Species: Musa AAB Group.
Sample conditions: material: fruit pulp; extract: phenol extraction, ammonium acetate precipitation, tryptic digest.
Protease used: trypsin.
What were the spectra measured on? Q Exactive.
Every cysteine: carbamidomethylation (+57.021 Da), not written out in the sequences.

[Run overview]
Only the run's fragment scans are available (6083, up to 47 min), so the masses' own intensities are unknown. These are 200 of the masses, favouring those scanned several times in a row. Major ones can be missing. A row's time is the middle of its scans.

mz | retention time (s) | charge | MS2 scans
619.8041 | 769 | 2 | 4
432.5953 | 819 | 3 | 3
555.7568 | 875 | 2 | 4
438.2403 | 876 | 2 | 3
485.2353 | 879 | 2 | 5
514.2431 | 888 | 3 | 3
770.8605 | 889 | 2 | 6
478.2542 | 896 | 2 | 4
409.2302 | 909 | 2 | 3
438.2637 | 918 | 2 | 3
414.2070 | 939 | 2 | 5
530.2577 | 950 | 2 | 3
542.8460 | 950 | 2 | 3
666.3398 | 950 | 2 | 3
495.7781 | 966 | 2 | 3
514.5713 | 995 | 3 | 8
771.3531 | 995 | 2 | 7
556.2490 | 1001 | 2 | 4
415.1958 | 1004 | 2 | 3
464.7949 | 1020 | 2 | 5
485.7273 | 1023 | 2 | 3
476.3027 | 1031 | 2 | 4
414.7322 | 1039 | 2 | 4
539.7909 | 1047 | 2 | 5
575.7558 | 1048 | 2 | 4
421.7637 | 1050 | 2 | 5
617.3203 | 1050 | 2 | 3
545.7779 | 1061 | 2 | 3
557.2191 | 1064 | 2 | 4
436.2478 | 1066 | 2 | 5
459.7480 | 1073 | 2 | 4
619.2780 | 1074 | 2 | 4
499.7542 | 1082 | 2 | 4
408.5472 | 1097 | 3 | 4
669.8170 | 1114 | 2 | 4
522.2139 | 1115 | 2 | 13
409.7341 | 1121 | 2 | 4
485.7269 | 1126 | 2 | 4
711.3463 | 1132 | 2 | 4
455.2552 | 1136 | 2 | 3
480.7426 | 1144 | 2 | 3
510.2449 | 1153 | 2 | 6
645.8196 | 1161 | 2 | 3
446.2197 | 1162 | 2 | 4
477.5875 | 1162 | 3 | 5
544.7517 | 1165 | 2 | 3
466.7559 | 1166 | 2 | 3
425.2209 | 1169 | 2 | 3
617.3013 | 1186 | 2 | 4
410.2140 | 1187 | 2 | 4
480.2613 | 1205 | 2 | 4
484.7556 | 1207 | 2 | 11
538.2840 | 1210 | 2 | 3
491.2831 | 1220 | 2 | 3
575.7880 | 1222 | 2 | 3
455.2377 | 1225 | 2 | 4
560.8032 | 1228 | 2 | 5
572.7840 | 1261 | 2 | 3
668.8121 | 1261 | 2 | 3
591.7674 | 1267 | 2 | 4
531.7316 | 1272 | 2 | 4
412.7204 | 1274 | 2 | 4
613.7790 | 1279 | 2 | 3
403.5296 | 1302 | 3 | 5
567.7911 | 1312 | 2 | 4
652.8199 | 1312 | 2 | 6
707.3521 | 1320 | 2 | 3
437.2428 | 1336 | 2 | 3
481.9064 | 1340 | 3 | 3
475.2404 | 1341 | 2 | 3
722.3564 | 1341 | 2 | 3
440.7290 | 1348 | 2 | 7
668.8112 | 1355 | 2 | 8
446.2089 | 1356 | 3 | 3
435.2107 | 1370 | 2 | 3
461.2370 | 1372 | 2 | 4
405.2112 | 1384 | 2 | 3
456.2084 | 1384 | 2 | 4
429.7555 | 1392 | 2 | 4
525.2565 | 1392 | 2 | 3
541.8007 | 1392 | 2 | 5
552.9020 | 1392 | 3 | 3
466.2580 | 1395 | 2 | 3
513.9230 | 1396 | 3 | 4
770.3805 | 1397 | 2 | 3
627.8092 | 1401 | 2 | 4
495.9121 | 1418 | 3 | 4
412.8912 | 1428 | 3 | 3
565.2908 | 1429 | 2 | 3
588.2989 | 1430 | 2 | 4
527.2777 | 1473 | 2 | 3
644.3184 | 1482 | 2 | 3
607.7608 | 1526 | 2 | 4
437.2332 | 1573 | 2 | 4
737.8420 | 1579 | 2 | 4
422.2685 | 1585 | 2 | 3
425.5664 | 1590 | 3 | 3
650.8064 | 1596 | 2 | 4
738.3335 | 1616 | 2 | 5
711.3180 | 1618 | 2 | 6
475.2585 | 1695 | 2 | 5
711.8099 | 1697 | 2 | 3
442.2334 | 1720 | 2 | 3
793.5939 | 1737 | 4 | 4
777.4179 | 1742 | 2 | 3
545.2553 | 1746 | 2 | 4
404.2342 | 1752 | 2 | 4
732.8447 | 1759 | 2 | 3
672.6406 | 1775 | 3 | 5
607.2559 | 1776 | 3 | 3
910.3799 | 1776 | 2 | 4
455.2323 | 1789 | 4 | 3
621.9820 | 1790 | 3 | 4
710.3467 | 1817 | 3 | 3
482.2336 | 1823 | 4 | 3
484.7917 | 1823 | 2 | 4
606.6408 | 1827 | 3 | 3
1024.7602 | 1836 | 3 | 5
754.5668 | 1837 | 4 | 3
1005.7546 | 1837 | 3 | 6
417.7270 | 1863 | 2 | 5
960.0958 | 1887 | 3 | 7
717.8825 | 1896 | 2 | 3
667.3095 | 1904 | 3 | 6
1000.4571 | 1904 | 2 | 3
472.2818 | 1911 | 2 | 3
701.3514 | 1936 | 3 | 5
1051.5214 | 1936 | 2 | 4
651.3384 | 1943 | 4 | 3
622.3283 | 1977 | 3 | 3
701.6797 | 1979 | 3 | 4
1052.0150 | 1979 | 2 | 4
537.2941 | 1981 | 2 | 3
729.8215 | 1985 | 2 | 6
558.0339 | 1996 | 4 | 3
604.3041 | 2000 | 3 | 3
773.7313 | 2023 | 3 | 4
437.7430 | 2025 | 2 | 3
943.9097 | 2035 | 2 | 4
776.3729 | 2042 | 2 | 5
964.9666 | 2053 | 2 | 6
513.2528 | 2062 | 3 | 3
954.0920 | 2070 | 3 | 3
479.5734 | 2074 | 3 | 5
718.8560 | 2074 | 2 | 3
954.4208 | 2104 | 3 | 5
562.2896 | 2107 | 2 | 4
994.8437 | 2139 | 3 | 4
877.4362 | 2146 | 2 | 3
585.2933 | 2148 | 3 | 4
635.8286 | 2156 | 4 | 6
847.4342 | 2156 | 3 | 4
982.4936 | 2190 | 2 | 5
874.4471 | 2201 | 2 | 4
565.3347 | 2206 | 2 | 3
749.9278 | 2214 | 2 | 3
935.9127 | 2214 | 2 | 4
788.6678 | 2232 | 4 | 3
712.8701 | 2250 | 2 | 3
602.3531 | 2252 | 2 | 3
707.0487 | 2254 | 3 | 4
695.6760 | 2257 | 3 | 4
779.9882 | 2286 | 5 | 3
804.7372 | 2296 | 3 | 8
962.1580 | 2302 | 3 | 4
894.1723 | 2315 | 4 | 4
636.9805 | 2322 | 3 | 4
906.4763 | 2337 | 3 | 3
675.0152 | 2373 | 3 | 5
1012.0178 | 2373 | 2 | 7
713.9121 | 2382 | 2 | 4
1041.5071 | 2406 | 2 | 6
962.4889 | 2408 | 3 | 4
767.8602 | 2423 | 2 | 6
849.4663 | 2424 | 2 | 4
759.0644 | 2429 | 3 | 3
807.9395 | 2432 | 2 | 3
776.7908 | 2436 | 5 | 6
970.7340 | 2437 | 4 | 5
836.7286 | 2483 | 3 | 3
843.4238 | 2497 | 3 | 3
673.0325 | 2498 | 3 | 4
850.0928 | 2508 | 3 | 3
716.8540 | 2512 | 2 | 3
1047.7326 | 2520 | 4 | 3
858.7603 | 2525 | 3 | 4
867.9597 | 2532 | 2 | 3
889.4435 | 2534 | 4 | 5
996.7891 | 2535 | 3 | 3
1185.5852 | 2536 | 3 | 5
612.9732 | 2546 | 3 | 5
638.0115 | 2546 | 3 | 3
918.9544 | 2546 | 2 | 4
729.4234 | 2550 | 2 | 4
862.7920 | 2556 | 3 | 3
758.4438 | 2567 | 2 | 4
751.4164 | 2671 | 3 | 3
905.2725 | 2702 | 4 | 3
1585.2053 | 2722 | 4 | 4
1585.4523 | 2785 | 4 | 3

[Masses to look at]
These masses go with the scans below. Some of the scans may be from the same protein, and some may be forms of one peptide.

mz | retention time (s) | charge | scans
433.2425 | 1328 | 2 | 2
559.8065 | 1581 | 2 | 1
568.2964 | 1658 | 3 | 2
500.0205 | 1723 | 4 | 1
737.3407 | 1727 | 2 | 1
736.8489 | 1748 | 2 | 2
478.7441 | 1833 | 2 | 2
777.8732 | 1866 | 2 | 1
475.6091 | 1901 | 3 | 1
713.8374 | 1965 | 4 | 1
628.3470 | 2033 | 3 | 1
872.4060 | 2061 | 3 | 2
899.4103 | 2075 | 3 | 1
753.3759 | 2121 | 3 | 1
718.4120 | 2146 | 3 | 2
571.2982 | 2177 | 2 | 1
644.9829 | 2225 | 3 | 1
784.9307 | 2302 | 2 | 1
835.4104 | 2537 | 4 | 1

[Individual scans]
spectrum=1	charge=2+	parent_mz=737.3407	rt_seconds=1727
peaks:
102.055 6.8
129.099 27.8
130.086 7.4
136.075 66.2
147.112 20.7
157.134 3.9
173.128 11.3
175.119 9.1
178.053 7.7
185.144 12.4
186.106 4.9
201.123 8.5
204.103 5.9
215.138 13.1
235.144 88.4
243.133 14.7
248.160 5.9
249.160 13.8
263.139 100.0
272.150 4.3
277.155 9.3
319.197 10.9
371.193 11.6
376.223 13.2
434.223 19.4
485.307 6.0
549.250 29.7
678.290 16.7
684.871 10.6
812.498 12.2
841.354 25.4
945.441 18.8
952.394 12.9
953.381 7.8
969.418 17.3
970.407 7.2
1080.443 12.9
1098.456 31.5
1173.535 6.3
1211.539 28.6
Top candidate: VYIEQYEN(+0.98)DATK (0.99)
From: phosphoglucomutase (alpha-D-glucose-1,6-bisphosphate-dependent) (GSMUA_92140.1, A0A8D7EYL4, Musa acuminata)
Labelled peaks: y1 +K 147.11; y2 +T 248.16; y3 +A 319.20; y4 +D 434.22; y5 +N(+0.98) 549.25; y6 +E 678.29; y7 +Y 841.35; y8 +Q 969.42; y9 +E 1098.46; y10 +I 1211.54; b2 +VY 263.14; b3 +I 376.22; y1-NH3 130.09; y8-NH3 952.39; y9-H2O 1080.44; a2 235.14; IE-CO internal 215.14; IE internal 243.13; YI-CO internal 249.16; YI internal 277.16; IEQ internal 371.19; Imm-E 102.06; Imm-Y 136.08

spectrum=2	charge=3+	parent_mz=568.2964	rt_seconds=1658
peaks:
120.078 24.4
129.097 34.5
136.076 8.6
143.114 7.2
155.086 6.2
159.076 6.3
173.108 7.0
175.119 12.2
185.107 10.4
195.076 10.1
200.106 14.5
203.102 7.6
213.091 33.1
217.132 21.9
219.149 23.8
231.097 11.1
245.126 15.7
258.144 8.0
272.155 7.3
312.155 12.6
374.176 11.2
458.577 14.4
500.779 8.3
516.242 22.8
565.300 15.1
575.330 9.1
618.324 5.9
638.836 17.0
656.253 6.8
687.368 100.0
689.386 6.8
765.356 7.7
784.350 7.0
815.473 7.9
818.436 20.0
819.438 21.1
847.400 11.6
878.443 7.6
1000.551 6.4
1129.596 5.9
Top candidate: ETVPFEGQKPGTSGLR (0.90)
From: phosphoglucomutase (alpha-D-glucose-1,6-bisphosphate-dependent) (GSMUA_92140.1, A0A8D7EYL4, Musa acuminata)
Labelled peaks: y1 +R 175.12; y8 815.47; y10 +GQ 1000.55; y10++ 500.78; y11 +E 1129.60; y11++ 565.30; y12++ +F 638.84; y13+++ +P 458.58; b2 +ET 231.10; b3-H2O 312.16; a2 203.10; GT internal 159.08; PF-CO internal 217.13; PF internal 245.13; SGL internal 258.14; Imm-F 120.08

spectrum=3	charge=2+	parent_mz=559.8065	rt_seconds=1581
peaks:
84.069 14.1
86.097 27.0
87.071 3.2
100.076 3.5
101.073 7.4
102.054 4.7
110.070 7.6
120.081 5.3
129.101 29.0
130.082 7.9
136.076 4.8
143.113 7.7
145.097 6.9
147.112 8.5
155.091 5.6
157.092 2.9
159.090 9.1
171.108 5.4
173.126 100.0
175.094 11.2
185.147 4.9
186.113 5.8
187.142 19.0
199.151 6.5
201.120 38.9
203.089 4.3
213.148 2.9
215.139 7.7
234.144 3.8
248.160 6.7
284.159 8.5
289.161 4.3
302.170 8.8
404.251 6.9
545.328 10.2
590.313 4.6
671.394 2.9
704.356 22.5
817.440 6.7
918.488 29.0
Top candidate: TVTINADGVTK (0.99)
From: Proteasome subunit beta (GSMUA_278370.1, A0A8D7A047, Musa acuminata)
Labelled peaks: y1 +K 147.11; y2 +T 248.16; y4 +GV 404.25; y6 +AD 590.31; y7 +N 704.36; y8 +I 817.44; y9 +T 918.49; b2 +TV 201.12; b3 +T 302.17; y1-H2O 129.10; b3-H2O 284.16; a2 173.13; TI-CO internal 187.14; TI internal 215.14; Imm-L/I 86.10

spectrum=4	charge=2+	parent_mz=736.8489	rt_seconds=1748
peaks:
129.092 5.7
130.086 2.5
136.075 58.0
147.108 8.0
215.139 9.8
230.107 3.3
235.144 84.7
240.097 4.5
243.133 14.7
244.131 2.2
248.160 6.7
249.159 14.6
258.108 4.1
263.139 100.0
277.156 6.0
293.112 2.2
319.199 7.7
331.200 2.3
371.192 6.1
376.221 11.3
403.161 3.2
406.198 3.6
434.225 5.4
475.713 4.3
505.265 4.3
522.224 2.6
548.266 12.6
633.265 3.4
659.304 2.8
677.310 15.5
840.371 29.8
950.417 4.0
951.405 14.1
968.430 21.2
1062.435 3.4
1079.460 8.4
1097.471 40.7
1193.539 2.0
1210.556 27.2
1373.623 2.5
Compared with scan 1, the neutral mass is about 0.98 Da lighter. Recurring here: scan 1's b2, b3, y2, y3 and y4. Shifted by that mass: that scan's y5 to 548.27, y6 to 677.31, y7 to 840.37, y8 to 968.43, y9 to 1097.47.
Top candidate: VYIEQYENDATK (0.99)
From: phosphoglucomutase (alpha-D-glucose-1,6-bisphosphate-dependent) (GSMUA_92140.1, A0A8D7EYL4, Musa acuminata)
Labelled peaks: y2 +TK 248.16; y3 +A 319.20; y4 +D 434.23; y5 +N 548.27; y6 +E 677.31; y7 +Y 840.37; y8 +Q 968.43; y9 +E 1097.47; y10 +I 1210.56; y11 +Y 1373.62; b2 +VY 263.14; b3 +I 376.22; b4 +E 505.27; y1-NH3 130.09; y6-H2O 659.30; y8-H2O 950.42; y8-NH3 951.41; y8-H2O++ 475.71; y9-H2O 1079.46; y10-NH3 1193.54; a2 235.14; IE-CO internal 215.14; EQ-H2O internal 240.10; IE internal 243.13; YI-CO internal 249.16; EQ internal 258.11; YI internal 277.16; YE internal 293.11; IEQ internal 371.19; YIE internal 406.20; Imm-Y 136.08

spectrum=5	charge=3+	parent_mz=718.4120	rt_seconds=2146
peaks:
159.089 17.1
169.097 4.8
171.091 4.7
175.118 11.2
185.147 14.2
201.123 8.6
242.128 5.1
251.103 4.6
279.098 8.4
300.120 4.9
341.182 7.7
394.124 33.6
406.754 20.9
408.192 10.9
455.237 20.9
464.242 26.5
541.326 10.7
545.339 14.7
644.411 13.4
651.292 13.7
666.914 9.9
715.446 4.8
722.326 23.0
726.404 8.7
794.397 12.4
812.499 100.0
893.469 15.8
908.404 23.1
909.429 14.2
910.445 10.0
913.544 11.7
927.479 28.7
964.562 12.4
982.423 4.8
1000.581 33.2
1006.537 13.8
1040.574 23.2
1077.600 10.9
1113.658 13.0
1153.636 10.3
Top candidate: RVWVGQNSLLSTPAVSAVIR (0.99)
From: phosphoglucomutase (alpha-D-glucose-1,6-bisphosphate-dependent) (GSMUA_92140.1, A0A8D7EYL4, Musa acuminata)
Labelled peaks: y1 +R 175.12; y5 545.34; y6 +V 644.41; y7 +A 715.45; y8 +P 812.50; y8++ 406.75; y9 +T 913.54; y10 +S 1000.58; y11 +L 1113.66; b4 541.33; b6 +GQ 726.40; b8 +NS 927.48; b8++ 464.24; b9 +L 1040.57; b10 +L 1153.64; b8-NH3 910.45; b8-H2O++ 455.24; PA internal 169.10; SL internal 201.12; Imm-W 159.09

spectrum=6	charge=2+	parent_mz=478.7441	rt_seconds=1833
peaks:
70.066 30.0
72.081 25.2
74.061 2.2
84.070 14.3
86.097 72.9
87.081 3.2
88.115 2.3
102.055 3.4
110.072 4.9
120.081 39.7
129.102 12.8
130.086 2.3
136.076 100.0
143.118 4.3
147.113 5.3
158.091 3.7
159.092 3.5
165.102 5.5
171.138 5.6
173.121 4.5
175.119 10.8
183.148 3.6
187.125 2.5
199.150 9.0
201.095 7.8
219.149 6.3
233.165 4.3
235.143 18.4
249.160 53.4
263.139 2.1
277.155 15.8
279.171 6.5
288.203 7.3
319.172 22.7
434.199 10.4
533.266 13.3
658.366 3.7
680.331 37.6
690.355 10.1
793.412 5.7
Top candidate: YLFVDGSR (0.99)
From: phosphoglucomutase (alpha-D-glucose-1,6-bisphosphate-dependent) (GSMUA_92140.1, A0A8D7EYL4, Musa acuminata)
Labelled peaks: y1 +R 175.12; y3 +GS 319.17; y4 +D 434.20; y5 +V 533.27; y6 +F 680.33; y7 +L 793.41; b2 +YL 277.16; y1-NH3 158.09; a2 249.16; Imm-V 72.08; Imm-L/I 86.10; Imm-F 120.08; Imm-Y 136.08

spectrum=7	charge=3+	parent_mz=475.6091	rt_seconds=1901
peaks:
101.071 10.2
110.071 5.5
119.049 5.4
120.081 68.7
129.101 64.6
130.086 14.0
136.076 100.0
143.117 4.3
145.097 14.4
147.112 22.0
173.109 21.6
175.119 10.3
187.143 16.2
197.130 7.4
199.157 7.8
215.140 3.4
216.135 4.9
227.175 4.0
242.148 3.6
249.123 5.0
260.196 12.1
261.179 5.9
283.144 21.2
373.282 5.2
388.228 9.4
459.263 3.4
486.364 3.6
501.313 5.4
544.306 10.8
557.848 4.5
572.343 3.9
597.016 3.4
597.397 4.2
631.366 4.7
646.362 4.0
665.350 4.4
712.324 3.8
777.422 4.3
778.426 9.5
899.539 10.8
Top candidate: YFSKDAVQIIIK (0.99)
From: phosphoglucomutase (alpha-D-glucose-1,6-bisphosphate-dependent) (GSMUA_92140.1, A0A8D7EYL4, Musa acuminata)
Labelled peaks: y1 +K 147.11; y2 +I 260.20; y3 +I 373.28; y3++ 187.14; y4 +I 486.36; y8 899.54; y10++ +SK 557.85; b6 712.32; y1-H2O 129.10; y1-NH3 130.09; y5-NH3 597.40; a2 283.14; SK internal 216.14; II internal 227.18; QI internal 242.15; Imm-Q 101.07; Imm-F 120.08; Imm-Y 136.08

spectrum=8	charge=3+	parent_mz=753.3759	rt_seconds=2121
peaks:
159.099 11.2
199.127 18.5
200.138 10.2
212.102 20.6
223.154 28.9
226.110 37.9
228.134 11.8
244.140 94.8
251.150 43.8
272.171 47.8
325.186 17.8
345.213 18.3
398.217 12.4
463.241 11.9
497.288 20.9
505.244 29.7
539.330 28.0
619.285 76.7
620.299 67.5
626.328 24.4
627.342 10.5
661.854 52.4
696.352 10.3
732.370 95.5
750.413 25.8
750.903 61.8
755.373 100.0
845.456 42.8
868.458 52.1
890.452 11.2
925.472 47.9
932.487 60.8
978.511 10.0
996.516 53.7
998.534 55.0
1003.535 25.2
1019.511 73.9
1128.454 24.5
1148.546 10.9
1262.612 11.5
Top candidate: HIFVEELGANESSLLNCTPK (0.99)
From: phosphoglucomutase (alpha-D-glucose-1,6-bisphosphate-dependent) (GSMUA_92140.1, A0A8D7EYL4, Musa acuminata)
Labelled peaks: y3 +TPK 345.21; y4 +C 505.24; y5 +N 619.29; y6 +L 732.37; y7 +L 845.46; y8 +S 932.49; y9 +S 1019.51; y10 +E 1148.55; y11 +N 1262.61; b2 +HI 251.15; b3 +F 398.22; b4 +V 497.29; b5 +E 626.33; b6 +E 755.37; b7 +L 868.46; b8 +G 925.47; b8++ 463.24; b9 +A 996.52; b11++ +NE 620.30; b9-H2O 978.51; a2 223.15; LN-CO internal 200.14; LN internal 228.13

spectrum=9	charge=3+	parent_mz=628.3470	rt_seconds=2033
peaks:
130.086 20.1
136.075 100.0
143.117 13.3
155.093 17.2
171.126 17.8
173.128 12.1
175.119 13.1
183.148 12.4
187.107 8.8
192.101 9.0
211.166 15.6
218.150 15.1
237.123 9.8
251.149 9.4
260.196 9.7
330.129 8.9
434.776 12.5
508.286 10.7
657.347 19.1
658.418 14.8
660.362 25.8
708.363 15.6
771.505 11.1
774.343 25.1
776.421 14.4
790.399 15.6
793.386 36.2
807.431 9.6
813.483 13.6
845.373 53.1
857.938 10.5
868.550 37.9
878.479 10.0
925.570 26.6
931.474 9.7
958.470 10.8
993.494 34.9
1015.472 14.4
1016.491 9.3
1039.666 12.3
Top candidate: TGRDSQEALGPLVEVAIK (0.90)
From: phosphoglucomutase (alpha-D-glucose-1,6-bisphosphate-dependent) (GSMUA_92140.1, A0A8D7EYL4, Musa acuminata)
Labelled peaks: y2 +IK 260.20; y6 658.42; y7 +L 771.51; y8 +P 868.55; y8++ 434.78; y9 +G 925.57; b7 774.34; b8 +A 845.37; b9 +L 958.47; b10 +G 1015.47; y1-NH3 130.09; y15-NH3++ 776.42

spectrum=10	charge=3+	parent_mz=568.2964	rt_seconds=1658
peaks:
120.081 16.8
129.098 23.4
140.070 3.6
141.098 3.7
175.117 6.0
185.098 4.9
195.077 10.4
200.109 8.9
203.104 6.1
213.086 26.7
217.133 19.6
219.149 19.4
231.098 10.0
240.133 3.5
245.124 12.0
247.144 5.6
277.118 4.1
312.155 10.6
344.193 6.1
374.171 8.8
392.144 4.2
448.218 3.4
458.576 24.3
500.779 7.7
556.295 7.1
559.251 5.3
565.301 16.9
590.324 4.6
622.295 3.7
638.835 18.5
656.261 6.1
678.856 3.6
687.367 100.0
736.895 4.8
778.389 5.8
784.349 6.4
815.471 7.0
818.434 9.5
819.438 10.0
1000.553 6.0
Same precursor as scan 2 and at about the same time. Recurring here: scan 2's b2, y1, y8, y10, y10++, y11++, y12++ and y13+++.
Top candidate: ETVPFEGQKPGTSGLR (0.99)
From: phosphoglucomutase (alpha-D-glucose-1,6-bisphosphate-dependent) (GSMUA_92140.1, A0A8D7EYL4, Musa acuminata)
Labelled peaks: y1 +R 175.12; y6 590.32; y7++ +P 344.19; y8 +K 815.47; y10 +GQ 1000.55; y10++ 500.78; y11++ +E 565.30; y12++ +F 638.84; y13+++ +P 458.58; y14++ +V 736.90; b2 +ET 231.10; y11-H2O++ 556.30; y13-NH3++ 678.86; b2-H2O 213.09; b3-H2O 312.16; a2 203.10; FE internal 277.12; PFE internal 374.17; PFEGQ internal 559.25; Imm-F 120.08

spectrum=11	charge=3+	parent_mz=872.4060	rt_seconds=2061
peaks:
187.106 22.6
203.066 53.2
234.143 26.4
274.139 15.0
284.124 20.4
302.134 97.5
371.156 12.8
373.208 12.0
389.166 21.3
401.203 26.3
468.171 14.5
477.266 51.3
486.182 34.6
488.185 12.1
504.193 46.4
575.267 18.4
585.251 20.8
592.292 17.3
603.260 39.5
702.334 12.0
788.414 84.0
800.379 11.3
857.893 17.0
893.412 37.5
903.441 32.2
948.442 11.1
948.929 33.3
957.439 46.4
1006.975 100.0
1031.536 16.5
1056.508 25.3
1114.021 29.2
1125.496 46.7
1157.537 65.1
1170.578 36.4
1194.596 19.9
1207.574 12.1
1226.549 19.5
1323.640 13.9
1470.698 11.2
Top candidate: SDVSDVVQAN(+0.98)EFEYKDPVDGSVSK (0.99)
From: phosphoglucomutase (alpha-D-glucose-1,6-bisphosphate-dependent) (GSMUA_92140.1, A0A8D7EYL4, Musa acuminata)
Labelled peaks: y2 +SK 234.14; y5 +GSV 477.27; y6 +D 592.29; y8 +PV 788.41; y9 +D 903.44; y10 +K 1031.54; y11 +Y 1194.60; y12 +E 1323.64; y13 +F 1470.70; y14++ +E 800.38; y15++ +N(+0.98) 857.89; y16++ +A 893.41; y17++ +Q 957.44; y18++ +V 1006.98; y19++ +V 1056.51; y20++ +D 1114.02; y21++ +S 1157.54; b2 +SD 203.07; b3 +V 302.13; b4 +S 389.17; b5 +D 504.19; b6 +V 603.26; b7 +V 702.33; y6-NH3 575.27; y17-H2O++ 948.44; y17-NH3++ 948.93; b3-H2O 284.12; b4-H2O 371.16; b5-H2O 486.18; b6-H2O 585.25; a3 274.14; VS internal 187.11; VSDV internal 401.20

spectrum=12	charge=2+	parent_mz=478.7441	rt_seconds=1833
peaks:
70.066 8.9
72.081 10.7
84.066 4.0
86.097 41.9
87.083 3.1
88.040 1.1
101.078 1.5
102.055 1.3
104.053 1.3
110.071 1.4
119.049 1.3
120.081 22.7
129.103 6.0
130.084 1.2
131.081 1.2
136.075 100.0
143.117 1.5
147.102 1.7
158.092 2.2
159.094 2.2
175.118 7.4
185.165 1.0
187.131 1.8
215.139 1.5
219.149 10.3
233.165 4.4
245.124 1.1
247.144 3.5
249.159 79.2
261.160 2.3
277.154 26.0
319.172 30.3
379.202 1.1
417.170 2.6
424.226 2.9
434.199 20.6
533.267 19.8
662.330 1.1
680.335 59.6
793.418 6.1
The same precursor as scan 6 and at about the same time. The peaks in common include scan 6's b2, y1, y3, y4, y5, y6 and y7.
Top candidate: YLFVDGSR (0.99)
From: phosphoglucomutase (alpha-D-glucose-1,6-bisphosphate-dependent) (GSMUA_92140.1, A0A8D7EYL4, Musa acuminata)
Labelled peaks: y1 +R 175.12; y3 +GS 319.17; y4 +D 434.20; y5 +V 533.27; y6 +F 680.34; y7 +L 793.42; b2 +YL 277.15; b3 +F 424.23; y1-NH3 158.09; y2-NH3 245.12; y4-NH3 417.17; y6-H2O 662.33; a2 249.16; FV-CO internal 219.15; LF-CO internal 233.17; FV internal 247.14; LF internal 261.16; Imm-V 72.08; Imm-L/I 86.10; Imm-D 88.04; Imm-F 120.08; Imm-Y 136.08

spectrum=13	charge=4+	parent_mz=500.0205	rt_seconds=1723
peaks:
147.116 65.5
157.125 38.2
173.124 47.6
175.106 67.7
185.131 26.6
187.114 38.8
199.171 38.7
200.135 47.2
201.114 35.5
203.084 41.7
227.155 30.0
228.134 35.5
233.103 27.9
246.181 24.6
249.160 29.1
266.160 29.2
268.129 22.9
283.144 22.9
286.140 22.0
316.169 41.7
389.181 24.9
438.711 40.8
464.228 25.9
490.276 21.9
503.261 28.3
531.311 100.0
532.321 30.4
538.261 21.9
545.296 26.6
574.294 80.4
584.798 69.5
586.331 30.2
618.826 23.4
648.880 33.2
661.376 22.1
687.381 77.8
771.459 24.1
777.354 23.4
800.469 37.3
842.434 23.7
Top candidate: YFLHQHTIQLGQPSTVK (0.90)
From: Proteasome subunit beta (GSMUA_278370.1, A0A8D7A047, Musa acuminata)
Labelled peaks: y2 +VK 246.18; y5 +PST 531.31; y5++ 266.16; y11++ 586.33; b7++ 464.23; b9++ +IQ 584.80; a2 283.14; PST-H2O internal 268.13; PST internal 286.14

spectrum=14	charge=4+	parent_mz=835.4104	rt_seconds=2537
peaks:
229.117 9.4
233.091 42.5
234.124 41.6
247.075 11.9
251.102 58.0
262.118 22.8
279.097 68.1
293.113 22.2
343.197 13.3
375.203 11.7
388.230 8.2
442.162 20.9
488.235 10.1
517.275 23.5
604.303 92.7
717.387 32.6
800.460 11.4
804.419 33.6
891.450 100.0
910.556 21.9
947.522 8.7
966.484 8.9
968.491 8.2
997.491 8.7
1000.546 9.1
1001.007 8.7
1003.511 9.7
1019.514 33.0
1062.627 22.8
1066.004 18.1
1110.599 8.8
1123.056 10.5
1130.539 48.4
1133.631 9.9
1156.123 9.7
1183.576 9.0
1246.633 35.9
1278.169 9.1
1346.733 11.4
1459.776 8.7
Top candidate: YDYENVDAGAAKELMAHLVNLQSSLSEVNR selected as M+2 (0.85) / other (0.15)
From: phosphoglucomutase (alpha-D-glucose-1,6-bisphosphate-dependent) (GSMUA_92140.1, A0A8D7EYL4, Musa acuminata)
Labelled peaks: y3 +VNR 388.23; y4 +E 517.28; y5 +S 604.30; y6 +L 717.39; y7 +S 804.42; y8 +S 891.45; y9 +Q 1019.51; y11 +NL 1246.63; b2 +YD 279.10; b3 +Y 442.16; a2 251.10; EV internal 229.12; YE internal 293.11

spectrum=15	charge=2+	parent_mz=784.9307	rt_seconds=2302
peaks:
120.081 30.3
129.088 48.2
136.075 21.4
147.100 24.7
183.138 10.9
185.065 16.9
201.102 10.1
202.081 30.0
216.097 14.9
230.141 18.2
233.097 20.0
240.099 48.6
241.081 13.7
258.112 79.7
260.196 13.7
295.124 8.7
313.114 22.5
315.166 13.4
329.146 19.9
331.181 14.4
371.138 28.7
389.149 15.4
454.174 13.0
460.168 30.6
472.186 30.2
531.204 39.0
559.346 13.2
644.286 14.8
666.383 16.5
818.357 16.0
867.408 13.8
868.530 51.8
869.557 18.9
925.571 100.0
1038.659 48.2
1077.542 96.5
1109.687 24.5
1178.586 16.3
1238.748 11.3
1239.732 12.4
Compared with scan 9, the neutral mass is about 314.17 Da lighter. The peaks in common include that scan's y2 and y9. Moved by the same mass: that scan's b7 to 460.17 (b4 here), b8 to 531.20 (b5 here), b9 to 644.29 (b6 here).
Top candidate: DSQEALGPLVEVAIK (0.90)
From: phosphoglucomutase (alpha-D-glucose-1,6-bisphosphate-dependent) (GSMUA_92140.1, A0A8D7EYL4, Musa acuminata)
Labelled peaks: y2 +IK 260.20; y5 +EVA 559.35; y9 925.57; y10 +L 1038.66; y11 +A 1109.69; y12 +E 1238.75; b4 460.17; b5 +A 531.20; b6 +L 644.29; b3-H2O 313.11; QEA internal 329.15

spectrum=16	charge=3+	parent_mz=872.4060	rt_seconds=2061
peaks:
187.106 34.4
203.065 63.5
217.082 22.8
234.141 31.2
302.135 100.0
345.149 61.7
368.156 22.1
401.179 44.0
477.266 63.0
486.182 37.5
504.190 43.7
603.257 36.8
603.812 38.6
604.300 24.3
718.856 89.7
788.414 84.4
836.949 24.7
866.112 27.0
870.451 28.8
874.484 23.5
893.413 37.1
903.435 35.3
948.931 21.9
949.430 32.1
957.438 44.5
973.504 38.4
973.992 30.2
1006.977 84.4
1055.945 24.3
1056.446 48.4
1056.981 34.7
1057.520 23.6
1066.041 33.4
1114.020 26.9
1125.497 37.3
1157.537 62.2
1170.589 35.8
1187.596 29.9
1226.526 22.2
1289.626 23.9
Same precursor as scan 11 and at about the same time. The peaks in common include that scan's y5, y8, y9, y16++, y17++, y18++, y20++ and y21++.
Top candidate: SDVSDVVQAN(+0.98)EFEYKDPVDGSVSK (0.80) / other (0.20)
From: phosphoglucomutase (alpha-D-glucose-1,6-bisphosphate-dependent) (GSMUA_92140.1, A0A8D7EYL4, Musa acuminata), if the peptide is right
Labelled peaks: y2 +SK 234.14; y5 +GSV 477.27; y8 +PVD 788.41; y9 +D 903.44; y16++ 893.41; y17++ +Q 957.44; y18++ +V 1006.98; y20++ +DV 1114.02; y21++ +S 1157.54; b2 +SD 203.07; b3 +V 302.14; b5 +SD 504.19; b6 +V 603.26; y17-NH3++ 948.93; b5-H2O 486.18; b23-NH3++ 1226.53; VS internal 187.11; y17-NH3++ 13C 949.43

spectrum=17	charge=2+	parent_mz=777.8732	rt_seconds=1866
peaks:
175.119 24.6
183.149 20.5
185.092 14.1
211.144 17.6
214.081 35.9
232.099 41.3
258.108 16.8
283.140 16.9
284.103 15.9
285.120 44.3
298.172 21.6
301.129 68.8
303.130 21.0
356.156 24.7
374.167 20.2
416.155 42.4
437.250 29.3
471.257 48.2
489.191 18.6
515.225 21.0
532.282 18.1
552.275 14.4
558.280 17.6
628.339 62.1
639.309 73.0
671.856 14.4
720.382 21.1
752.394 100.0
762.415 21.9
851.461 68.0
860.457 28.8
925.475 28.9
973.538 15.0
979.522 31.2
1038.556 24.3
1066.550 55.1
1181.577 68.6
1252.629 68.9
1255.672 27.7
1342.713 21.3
Top candidate: SGSAADSQVISDYVR (0.99)
From: Proteasome subunit beta (GSMUA_278370.1, A0A8D7A047, Musa acuminata)
Labelled peaks: y1 +R 175.12; y3 +YV 437.25; y4 +D 552.28; y5 +S 639.31; y6 +I 752.39; y7 +V 851.46; y8 +Q 979.52; y9 +S 1066.55; y10 +D 1181.58; b4 303.13; b5 +A 374.17; b6 +D 489.19; b3-H2O 214.08; b4-H2O 285.12; b5-H2O 356.16; AAD internal 258.11
Likely also present: LPSPGQINTITAQGR (2+), giving b2 211.14; y5 532.28; y8 860.46; y9 973.54; y12 1255.67; y13 1342.71

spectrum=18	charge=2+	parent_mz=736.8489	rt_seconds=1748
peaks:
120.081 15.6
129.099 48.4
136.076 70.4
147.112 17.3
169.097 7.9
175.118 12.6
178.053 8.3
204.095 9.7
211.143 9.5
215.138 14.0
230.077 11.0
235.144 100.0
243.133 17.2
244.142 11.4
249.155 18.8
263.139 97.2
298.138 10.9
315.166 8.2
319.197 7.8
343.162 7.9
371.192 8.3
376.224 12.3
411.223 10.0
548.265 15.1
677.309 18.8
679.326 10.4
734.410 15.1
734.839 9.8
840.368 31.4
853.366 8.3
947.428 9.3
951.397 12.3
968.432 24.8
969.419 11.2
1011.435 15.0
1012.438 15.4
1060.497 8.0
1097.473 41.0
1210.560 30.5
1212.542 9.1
Same precursor as scan 4 and at about the same time. Shared peaks include that scan's b3, y3, y5, y6, y7, y8, y9 and y10.
Top candidate: VYIEQYENDATK (0.99)
From: phosphoglucomutase (alpha-D-glucose-1,6-bisphosphate-dependent) (GSMUA_92140.1, A0A8D7EYL4, Musa acuminata)
Labelled peaks: y1 +K 147.11; y3 +AT 319.20; y5 +ND 548.27; y6 +E 677.31; y7 +Y 840.37; y8 +Q 968.43; y9 +E 1097.47; y10 +I 1210.56; b2 +VY 263.14; b3 +I 376.22; y8-NH3 951.40; a2 235.14; IE-CO internal 215.14; ND internal 230.08; IE internal 243.13; IEQ internal 371.19; Imm-Y 136.08

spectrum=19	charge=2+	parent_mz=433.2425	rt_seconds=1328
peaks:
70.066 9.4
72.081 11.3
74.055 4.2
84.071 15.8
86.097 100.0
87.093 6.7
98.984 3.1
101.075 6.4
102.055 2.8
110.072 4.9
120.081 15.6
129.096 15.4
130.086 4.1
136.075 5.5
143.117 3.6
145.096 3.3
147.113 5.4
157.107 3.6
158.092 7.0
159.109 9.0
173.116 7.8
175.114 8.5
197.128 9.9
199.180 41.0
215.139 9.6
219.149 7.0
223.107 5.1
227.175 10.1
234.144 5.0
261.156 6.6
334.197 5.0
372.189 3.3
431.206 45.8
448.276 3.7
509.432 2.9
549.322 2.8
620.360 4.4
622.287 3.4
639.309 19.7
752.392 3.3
Top candidate: LLSYQNK (0.95)
From: Proteasome subunit beta (GSMUA_278370.1, A0A8D7A047, Musa acuminata)
Labelled peaks: y1 +K 147.11; y2 +N 261.16; y5 +SYQ 639.31; y6 +L 752.39; b2 +LL 227.18; y1-NH3 130.09; y3-NH3 372.19; y5-NH3 622.29; a2 199.18; Imm-L/I 86.10; Imm-Y 136.08

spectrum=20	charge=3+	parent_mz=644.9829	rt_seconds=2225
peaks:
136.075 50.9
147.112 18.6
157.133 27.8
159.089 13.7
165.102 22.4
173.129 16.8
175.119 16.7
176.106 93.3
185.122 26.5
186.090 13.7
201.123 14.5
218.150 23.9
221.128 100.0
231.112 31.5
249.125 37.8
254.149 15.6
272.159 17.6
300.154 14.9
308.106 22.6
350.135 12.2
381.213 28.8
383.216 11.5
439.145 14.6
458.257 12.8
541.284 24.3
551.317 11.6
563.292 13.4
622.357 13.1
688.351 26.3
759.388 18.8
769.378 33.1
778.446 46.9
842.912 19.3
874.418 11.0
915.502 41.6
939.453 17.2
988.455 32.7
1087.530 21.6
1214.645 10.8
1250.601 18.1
Top candidate: FTFCYDALHGVAGIYAK (0.99)
From: phosphoglucomutase (alpha-D-glucose-1,6-bisphosphate-dependent) (GSMUA_92140.1, A0A8D7EYL4, Musa acuminata)
Labelled peaks: y1 +K 147.11; y2 +A 218.15; y3 +Y 381.21; y5 +GI 551.32; y6 +A 622.36; y8 +GV 778.45; y9 +H 915.50; y9++ 458.26; y12 +DAL 1214.65; y14++ +CY 769.38; y15++ +F 842.91; b2 +FT 249.13; y2-NH3 201.12; b2-H2O 231.11; a2 221.13; DAL internal 300.15; FC internal 308.11; YDA internal 350.14; Imm-Y 136.08
Likely also present: LASLADLYVNDAFGTAHR (3+), giving y1 175.12; b3 272.16; y3 383.22; y5 541.28; y6 688.35; y7 759.39; y8 874.42; y9 988.46; y10 1087.53

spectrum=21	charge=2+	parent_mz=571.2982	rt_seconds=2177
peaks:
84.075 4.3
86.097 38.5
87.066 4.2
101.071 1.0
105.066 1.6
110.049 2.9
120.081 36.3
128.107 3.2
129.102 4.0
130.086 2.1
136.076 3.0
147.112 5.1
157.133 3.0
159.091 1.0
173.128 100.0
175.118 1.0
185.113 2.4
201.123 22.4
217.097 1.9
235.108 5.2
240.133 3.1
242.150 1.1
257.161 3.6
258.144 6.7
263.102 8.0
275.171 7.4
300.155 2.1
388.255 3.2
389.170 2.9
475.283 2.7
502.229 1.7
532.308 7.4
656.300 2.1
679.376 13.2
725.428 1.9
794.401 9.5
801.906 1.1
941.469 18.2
Top candidate: SIFDFGSIQK (0.99)
From: phosphoglucomutase (alpha-D-glucose-1,6-bisphosphate-dependent) (GSMUA_92140.1, A0A8D7EYL4, Musa acuminata)
Labelled peaks: y1 +K 147.11; y2 +Q 275.17; y3 +I 388.26; y4 +S 475.28; y5 +G 532.31; y6 +F 679.38; y7 +D 794.40; y8 +F 941.47; b2 +SI 201.12; y1-H2O 129.10; y1-NH3 130.09; y2-H2O 257.16; y2-NH3 258.14; a2 173.13; FD-CO internal 235.11; IQ internal 242.15; FD internal 263.10; Imm-L/I 86.10; Imm-Q 101.07; Imm-F 120.08

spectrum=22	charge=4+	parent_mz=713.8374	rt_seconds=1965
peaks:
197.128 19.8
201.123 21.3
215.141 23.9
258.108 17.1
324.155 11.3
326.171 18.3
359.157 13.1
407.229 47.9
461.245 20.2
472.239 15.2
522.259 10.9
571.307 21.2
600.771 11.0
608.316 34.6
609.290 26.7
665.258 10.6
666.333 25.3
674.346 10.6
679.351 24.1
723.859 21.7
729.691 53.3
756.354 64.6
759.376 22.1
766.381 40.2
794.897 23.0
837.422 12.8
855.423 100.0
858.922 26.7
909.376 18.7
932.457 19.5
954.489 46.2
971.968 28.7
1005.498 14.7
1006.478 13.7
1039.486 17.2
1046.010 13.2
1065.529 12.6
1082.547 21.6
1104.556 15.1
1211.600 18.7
Top candidate: SSSQFEPPEFGAAADGDADRNMVLGKR (0.90)
From: phosphoglucomutase (alpha-D-glucose-1,6-bisphosphate-dependent) (GSMUA_92140.1, A0A8D7EYL4, Musa acuminata)
Labelled peaks: y13++ 723.86; y14++ +A 759.38; y15++ +A 794.90; y17++ +GA 858.92; y18++ +F 932.46; y21+++ +PPE 729.69; AAD internal 258.11; EPP internal 324.16
Likely also present: LTEQVVFSDPYK (2+), giving b2 215.14; y3 407.23; b4 472.24; b5 571.31; y5 609.29; y6 756.35; y7 855.42; y8 954.49; y9 1082.55

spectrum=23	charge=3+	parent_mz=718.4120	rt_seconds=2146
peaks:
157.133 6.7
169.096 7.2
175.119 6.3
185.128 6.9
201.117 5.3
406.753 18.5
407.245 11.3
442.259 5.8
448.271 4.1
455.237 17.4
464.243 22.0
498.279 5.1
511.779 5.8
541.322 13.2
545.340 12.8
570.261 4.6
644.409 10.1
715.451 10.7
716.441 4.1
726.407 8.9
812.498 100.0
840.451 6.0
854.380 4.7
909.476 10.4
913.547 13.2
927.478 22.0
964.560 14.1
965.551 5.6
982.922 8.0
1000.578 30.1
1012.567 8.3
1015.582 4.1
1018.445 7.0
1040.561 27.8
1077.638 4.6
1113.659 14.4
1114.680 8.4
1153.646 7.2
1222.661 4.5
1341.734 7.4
The same precursor as scan 5 and at about the same time. The peaks in common include scan 5's y5, y6, y7, y8, y8++, y9, y10 and y11.
Top candidate: RVWVGQNSLLSTPAVSAVIR (0.99)
From: phosphoglucomutase (alpha-D-glucose-1,6-bisphosphate-dependent) (GSMUA_92140.1, A0A8D7EYL4, Musa acuminata)
Labelled peaks: y1 +R 175.12; y5 545.34; y6 +V 644.41; y7 +A 715.45; y8 +P 812.50; y8++ 406.75; y9 +T 913.55; y10 +S 1000.58; y11 +L 1113.66; b3 +RVW 442.26; b4 +V 541.32; b6 +GQ 726.41; b7 +N 840.45; b8 +S 927.48; b8++ 464.24; b9 +L 1040.56; b10 +L 1153.65; b12 +ST 1341.73; y9-H2O++ 448.27; b8-H2O 909.48; b8-H2O++ 455.24; b9-H2O++ 511.78; b11-H2O 1222.66; a9 1012.57; PA internal 169.10

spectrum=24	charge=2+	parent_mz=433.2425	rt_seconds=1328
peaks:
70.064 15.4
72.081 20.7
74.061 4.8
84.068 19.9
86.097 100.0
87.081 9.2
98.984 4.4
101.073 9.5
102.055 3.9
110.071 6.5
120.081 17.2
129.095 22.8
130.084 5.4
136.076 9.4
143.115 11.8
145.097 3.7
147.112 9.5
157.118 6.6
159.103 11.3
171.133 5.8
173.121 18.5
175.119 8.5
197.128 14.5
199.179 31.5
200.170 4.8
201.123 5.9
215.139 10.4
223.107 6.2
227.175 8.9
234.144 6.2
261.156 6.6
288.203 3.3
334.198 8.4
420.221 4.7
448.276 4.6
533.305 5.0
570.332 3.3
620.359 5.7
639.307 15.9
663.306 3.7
The same precursor as scan 19 and at about the same time. The peaks in common include scan 19's b2, y1, y2 and y5.
Top candidate: LLSYQNK (0.65) / other (0.35)
From: Proteasome subunit beta (GSMUA_278370.1, A0A8D7A047, Musa acuminata), if the peptide is right
Labelled peaks: y1 +K 147.11; y2 +N 261.16; y5 +SYQ 639.31; b2 +LL 227.18; y1-NH3 130.08; a2 199.18; Imm-L/I 86.10; Imm-Y 136.08

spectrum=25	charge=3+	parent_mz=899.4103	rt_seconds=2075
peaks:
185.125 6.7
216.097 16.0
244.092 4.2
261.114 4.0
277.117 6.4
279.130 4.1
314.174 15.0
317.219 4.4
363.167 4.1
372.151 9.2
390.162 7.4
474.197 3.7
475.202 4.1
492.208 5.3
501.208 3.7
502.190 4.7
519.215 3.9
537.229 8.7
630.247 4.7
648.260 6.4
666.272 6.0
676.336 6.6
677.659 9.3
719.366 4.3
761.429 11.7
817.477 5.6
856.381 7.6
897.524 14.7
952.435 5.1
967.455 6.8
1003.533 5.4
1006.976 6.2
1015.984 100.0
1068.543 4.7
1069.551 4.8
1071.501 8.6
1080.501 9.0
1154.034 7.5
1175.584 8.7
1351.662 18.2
Top candidate: SSSQFEPPEFGAAADGDADRNMVLGK (0.90)
From: phosphoglucomutase (alpha-D-glucose-1,6-bisphosphate-dependent) (GSMUA_92140.1, A0A8D7EYL4, Musa acuminata)
Labelled peaks: y3 +LGK 317.22; y7 817.48; y9 +AD 1003.53; y11 +GD 1175.58; y19++ 967.46; y20++ +P 1015.98; y21++ +E 1080.50; y22++ +F 1154.03; b4 390.16; b5 +F 537.23; b6 +E 666.27; y20-H2O++ 1006.98; y21-H2O++ 1071.50; b3-H2O 244.09; b4-H2O 372.15; b5-H2O 519.22; b6-H2O 648.26; SQ internal 216.10; FE internal 277.12; SQF internal 363.17; SQFE internal 492.21

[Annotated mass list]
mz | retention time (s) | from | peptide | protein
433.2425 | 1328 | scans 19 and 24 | LLSYQNK | Proteasome subunit beta (A0A8D7A047)
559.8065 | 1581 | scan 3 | TVTINADGVTK | Proteasome subunit beta (A0A8D7A047)
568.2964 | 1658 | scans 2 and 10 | ETVPFEGQKPGTSGLR | phosphoglucomutase (alpha-D-glucose-1,6-bisphosphate-dependent) (A0A8D7EYL4)
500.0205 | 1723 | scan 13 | YFLHQHTIQLGQPSTVK | Proteasome subunit beta (A0A8D7A047)
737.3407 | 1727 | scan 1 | VYIEQYEN(+0.98)DATK | phosphoglucomutase (alpha-D-glucose-1,6-bisphosphate-dependent) (A0A8D7EYL4)
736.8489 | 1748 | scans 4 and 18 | VYIEQYENDATK | phosphoglucomutase (alpha-D-glucose-1,6-bisphosphate-dependent) (A0A8D7EYL4)
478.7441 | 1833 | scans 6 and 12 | YLFVDGSR | phosphoglucomutase (alpha-D-glucose-1,6-bisphosphate-dependent) (A0A8D7EYL4)
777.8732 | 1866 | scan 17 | SGSAADSQVISDYVR | Proteasome subunit beta (A0A8D7A047)
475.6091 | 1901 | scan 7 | YFSKDAVQIIIK | phosphoglucomutase (alpha-D-glucose-1,6-bisphosphate-dependent) (A0A8D7EYL4)
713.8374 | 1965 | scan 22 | SSSQFEPPEFGAAADGDADRNMVLGKR | phosphoglucomutase (alpha-D-glucose-1,6-bisphosphate-dependent) (A0A8D7EYL4)
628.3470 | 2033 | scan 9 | TGRDSQEALGPLVEVAIK | phosphoglucomutase (alpha-D-glucose-1,6-bisphosphate-dependent) (A0A8D7EYL4)
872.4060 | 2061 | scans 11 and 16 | SDVSDVVQAN(+0.98)EFEYKDPVDGSVSK | phosphoglucomutase (alpha-D-glucose-1,6-bisphosphate-dependent) (A0A8D7EYL4)
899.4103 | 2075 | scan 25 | SSSQFEPPEFGAAADGDADRNMVLGK | phosphoglucomutase (alpha-D-glucose-1,6-bisphosphate-dependent) (A0A8D7EYL4)
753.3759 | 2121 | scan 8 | HIFVEELGANESSLLNCTPK | phosphoglucomutase (alpha-D-glucose-1,6-bisphosphate-dependent) (A0A8D7EYL4)
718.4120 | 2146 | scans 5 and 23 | RVWVGQNSLLSTPAVSAVIR | phosphoglucomutase (alpha-D-glucose-1,6-bisphosphate-dependent) (A0A8D7EYL4)
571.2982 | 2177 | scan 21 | SIFDFGSIQK | phosphoglucomutase (alpha-D-glucose-1,6-bisphosphate-dependent) (A0A8D7EYL4)
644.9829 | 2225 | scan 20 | FTFCYDALHGVAGIYAK | phosphoglucomutase (alpha-D-glucose-1,6-bisphosphate-dependent) (A0A8D7EYL4)
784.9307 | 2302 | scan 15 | DSQEALGPLVEVAIK | phosphoglucomutase (alpha-D-glucose-1,6-bisphosphate-dependent) (A0A8D7EYL4)
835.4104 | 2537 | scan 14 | YDYENVDAGAAKELMAHLVNLQSSLSEVNR selected as M+2 | phosphoglucomutase (alpha-D-glucose-1,6-bisphosphate-dependent) (A0A8D7EYL4)

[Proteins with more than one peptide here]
- Scans 1, 2, 4, 5, 6, 7, 8, 9, 10, 11, 12, 14, 15, 18, 20, 21, 22, 23 and 25: 14 peptides of phosphoglucomutase (alpha-D-glucose-1,6-bisphosphate-dependent) (GSMUA_92140.1, A0A8D7EYL4, Musa acuminata). These scans cover residues 10-25, 66-77, 86-105, 217-226, 233-269, 296-322, 458-487, 494-517, 523-530 and 547-576 of its 593 residues. Scan 16 may belong here too.
- Scans 3, 13, 17 and 19: 4 peptides of Proteasome subunit beta (GSMUA_278370.1, A0A8D7A047, Musa acuminata). These scans cover residues 58-89, 97-103 and 196-206 of its 241 residues. Scan 24 may belong here too.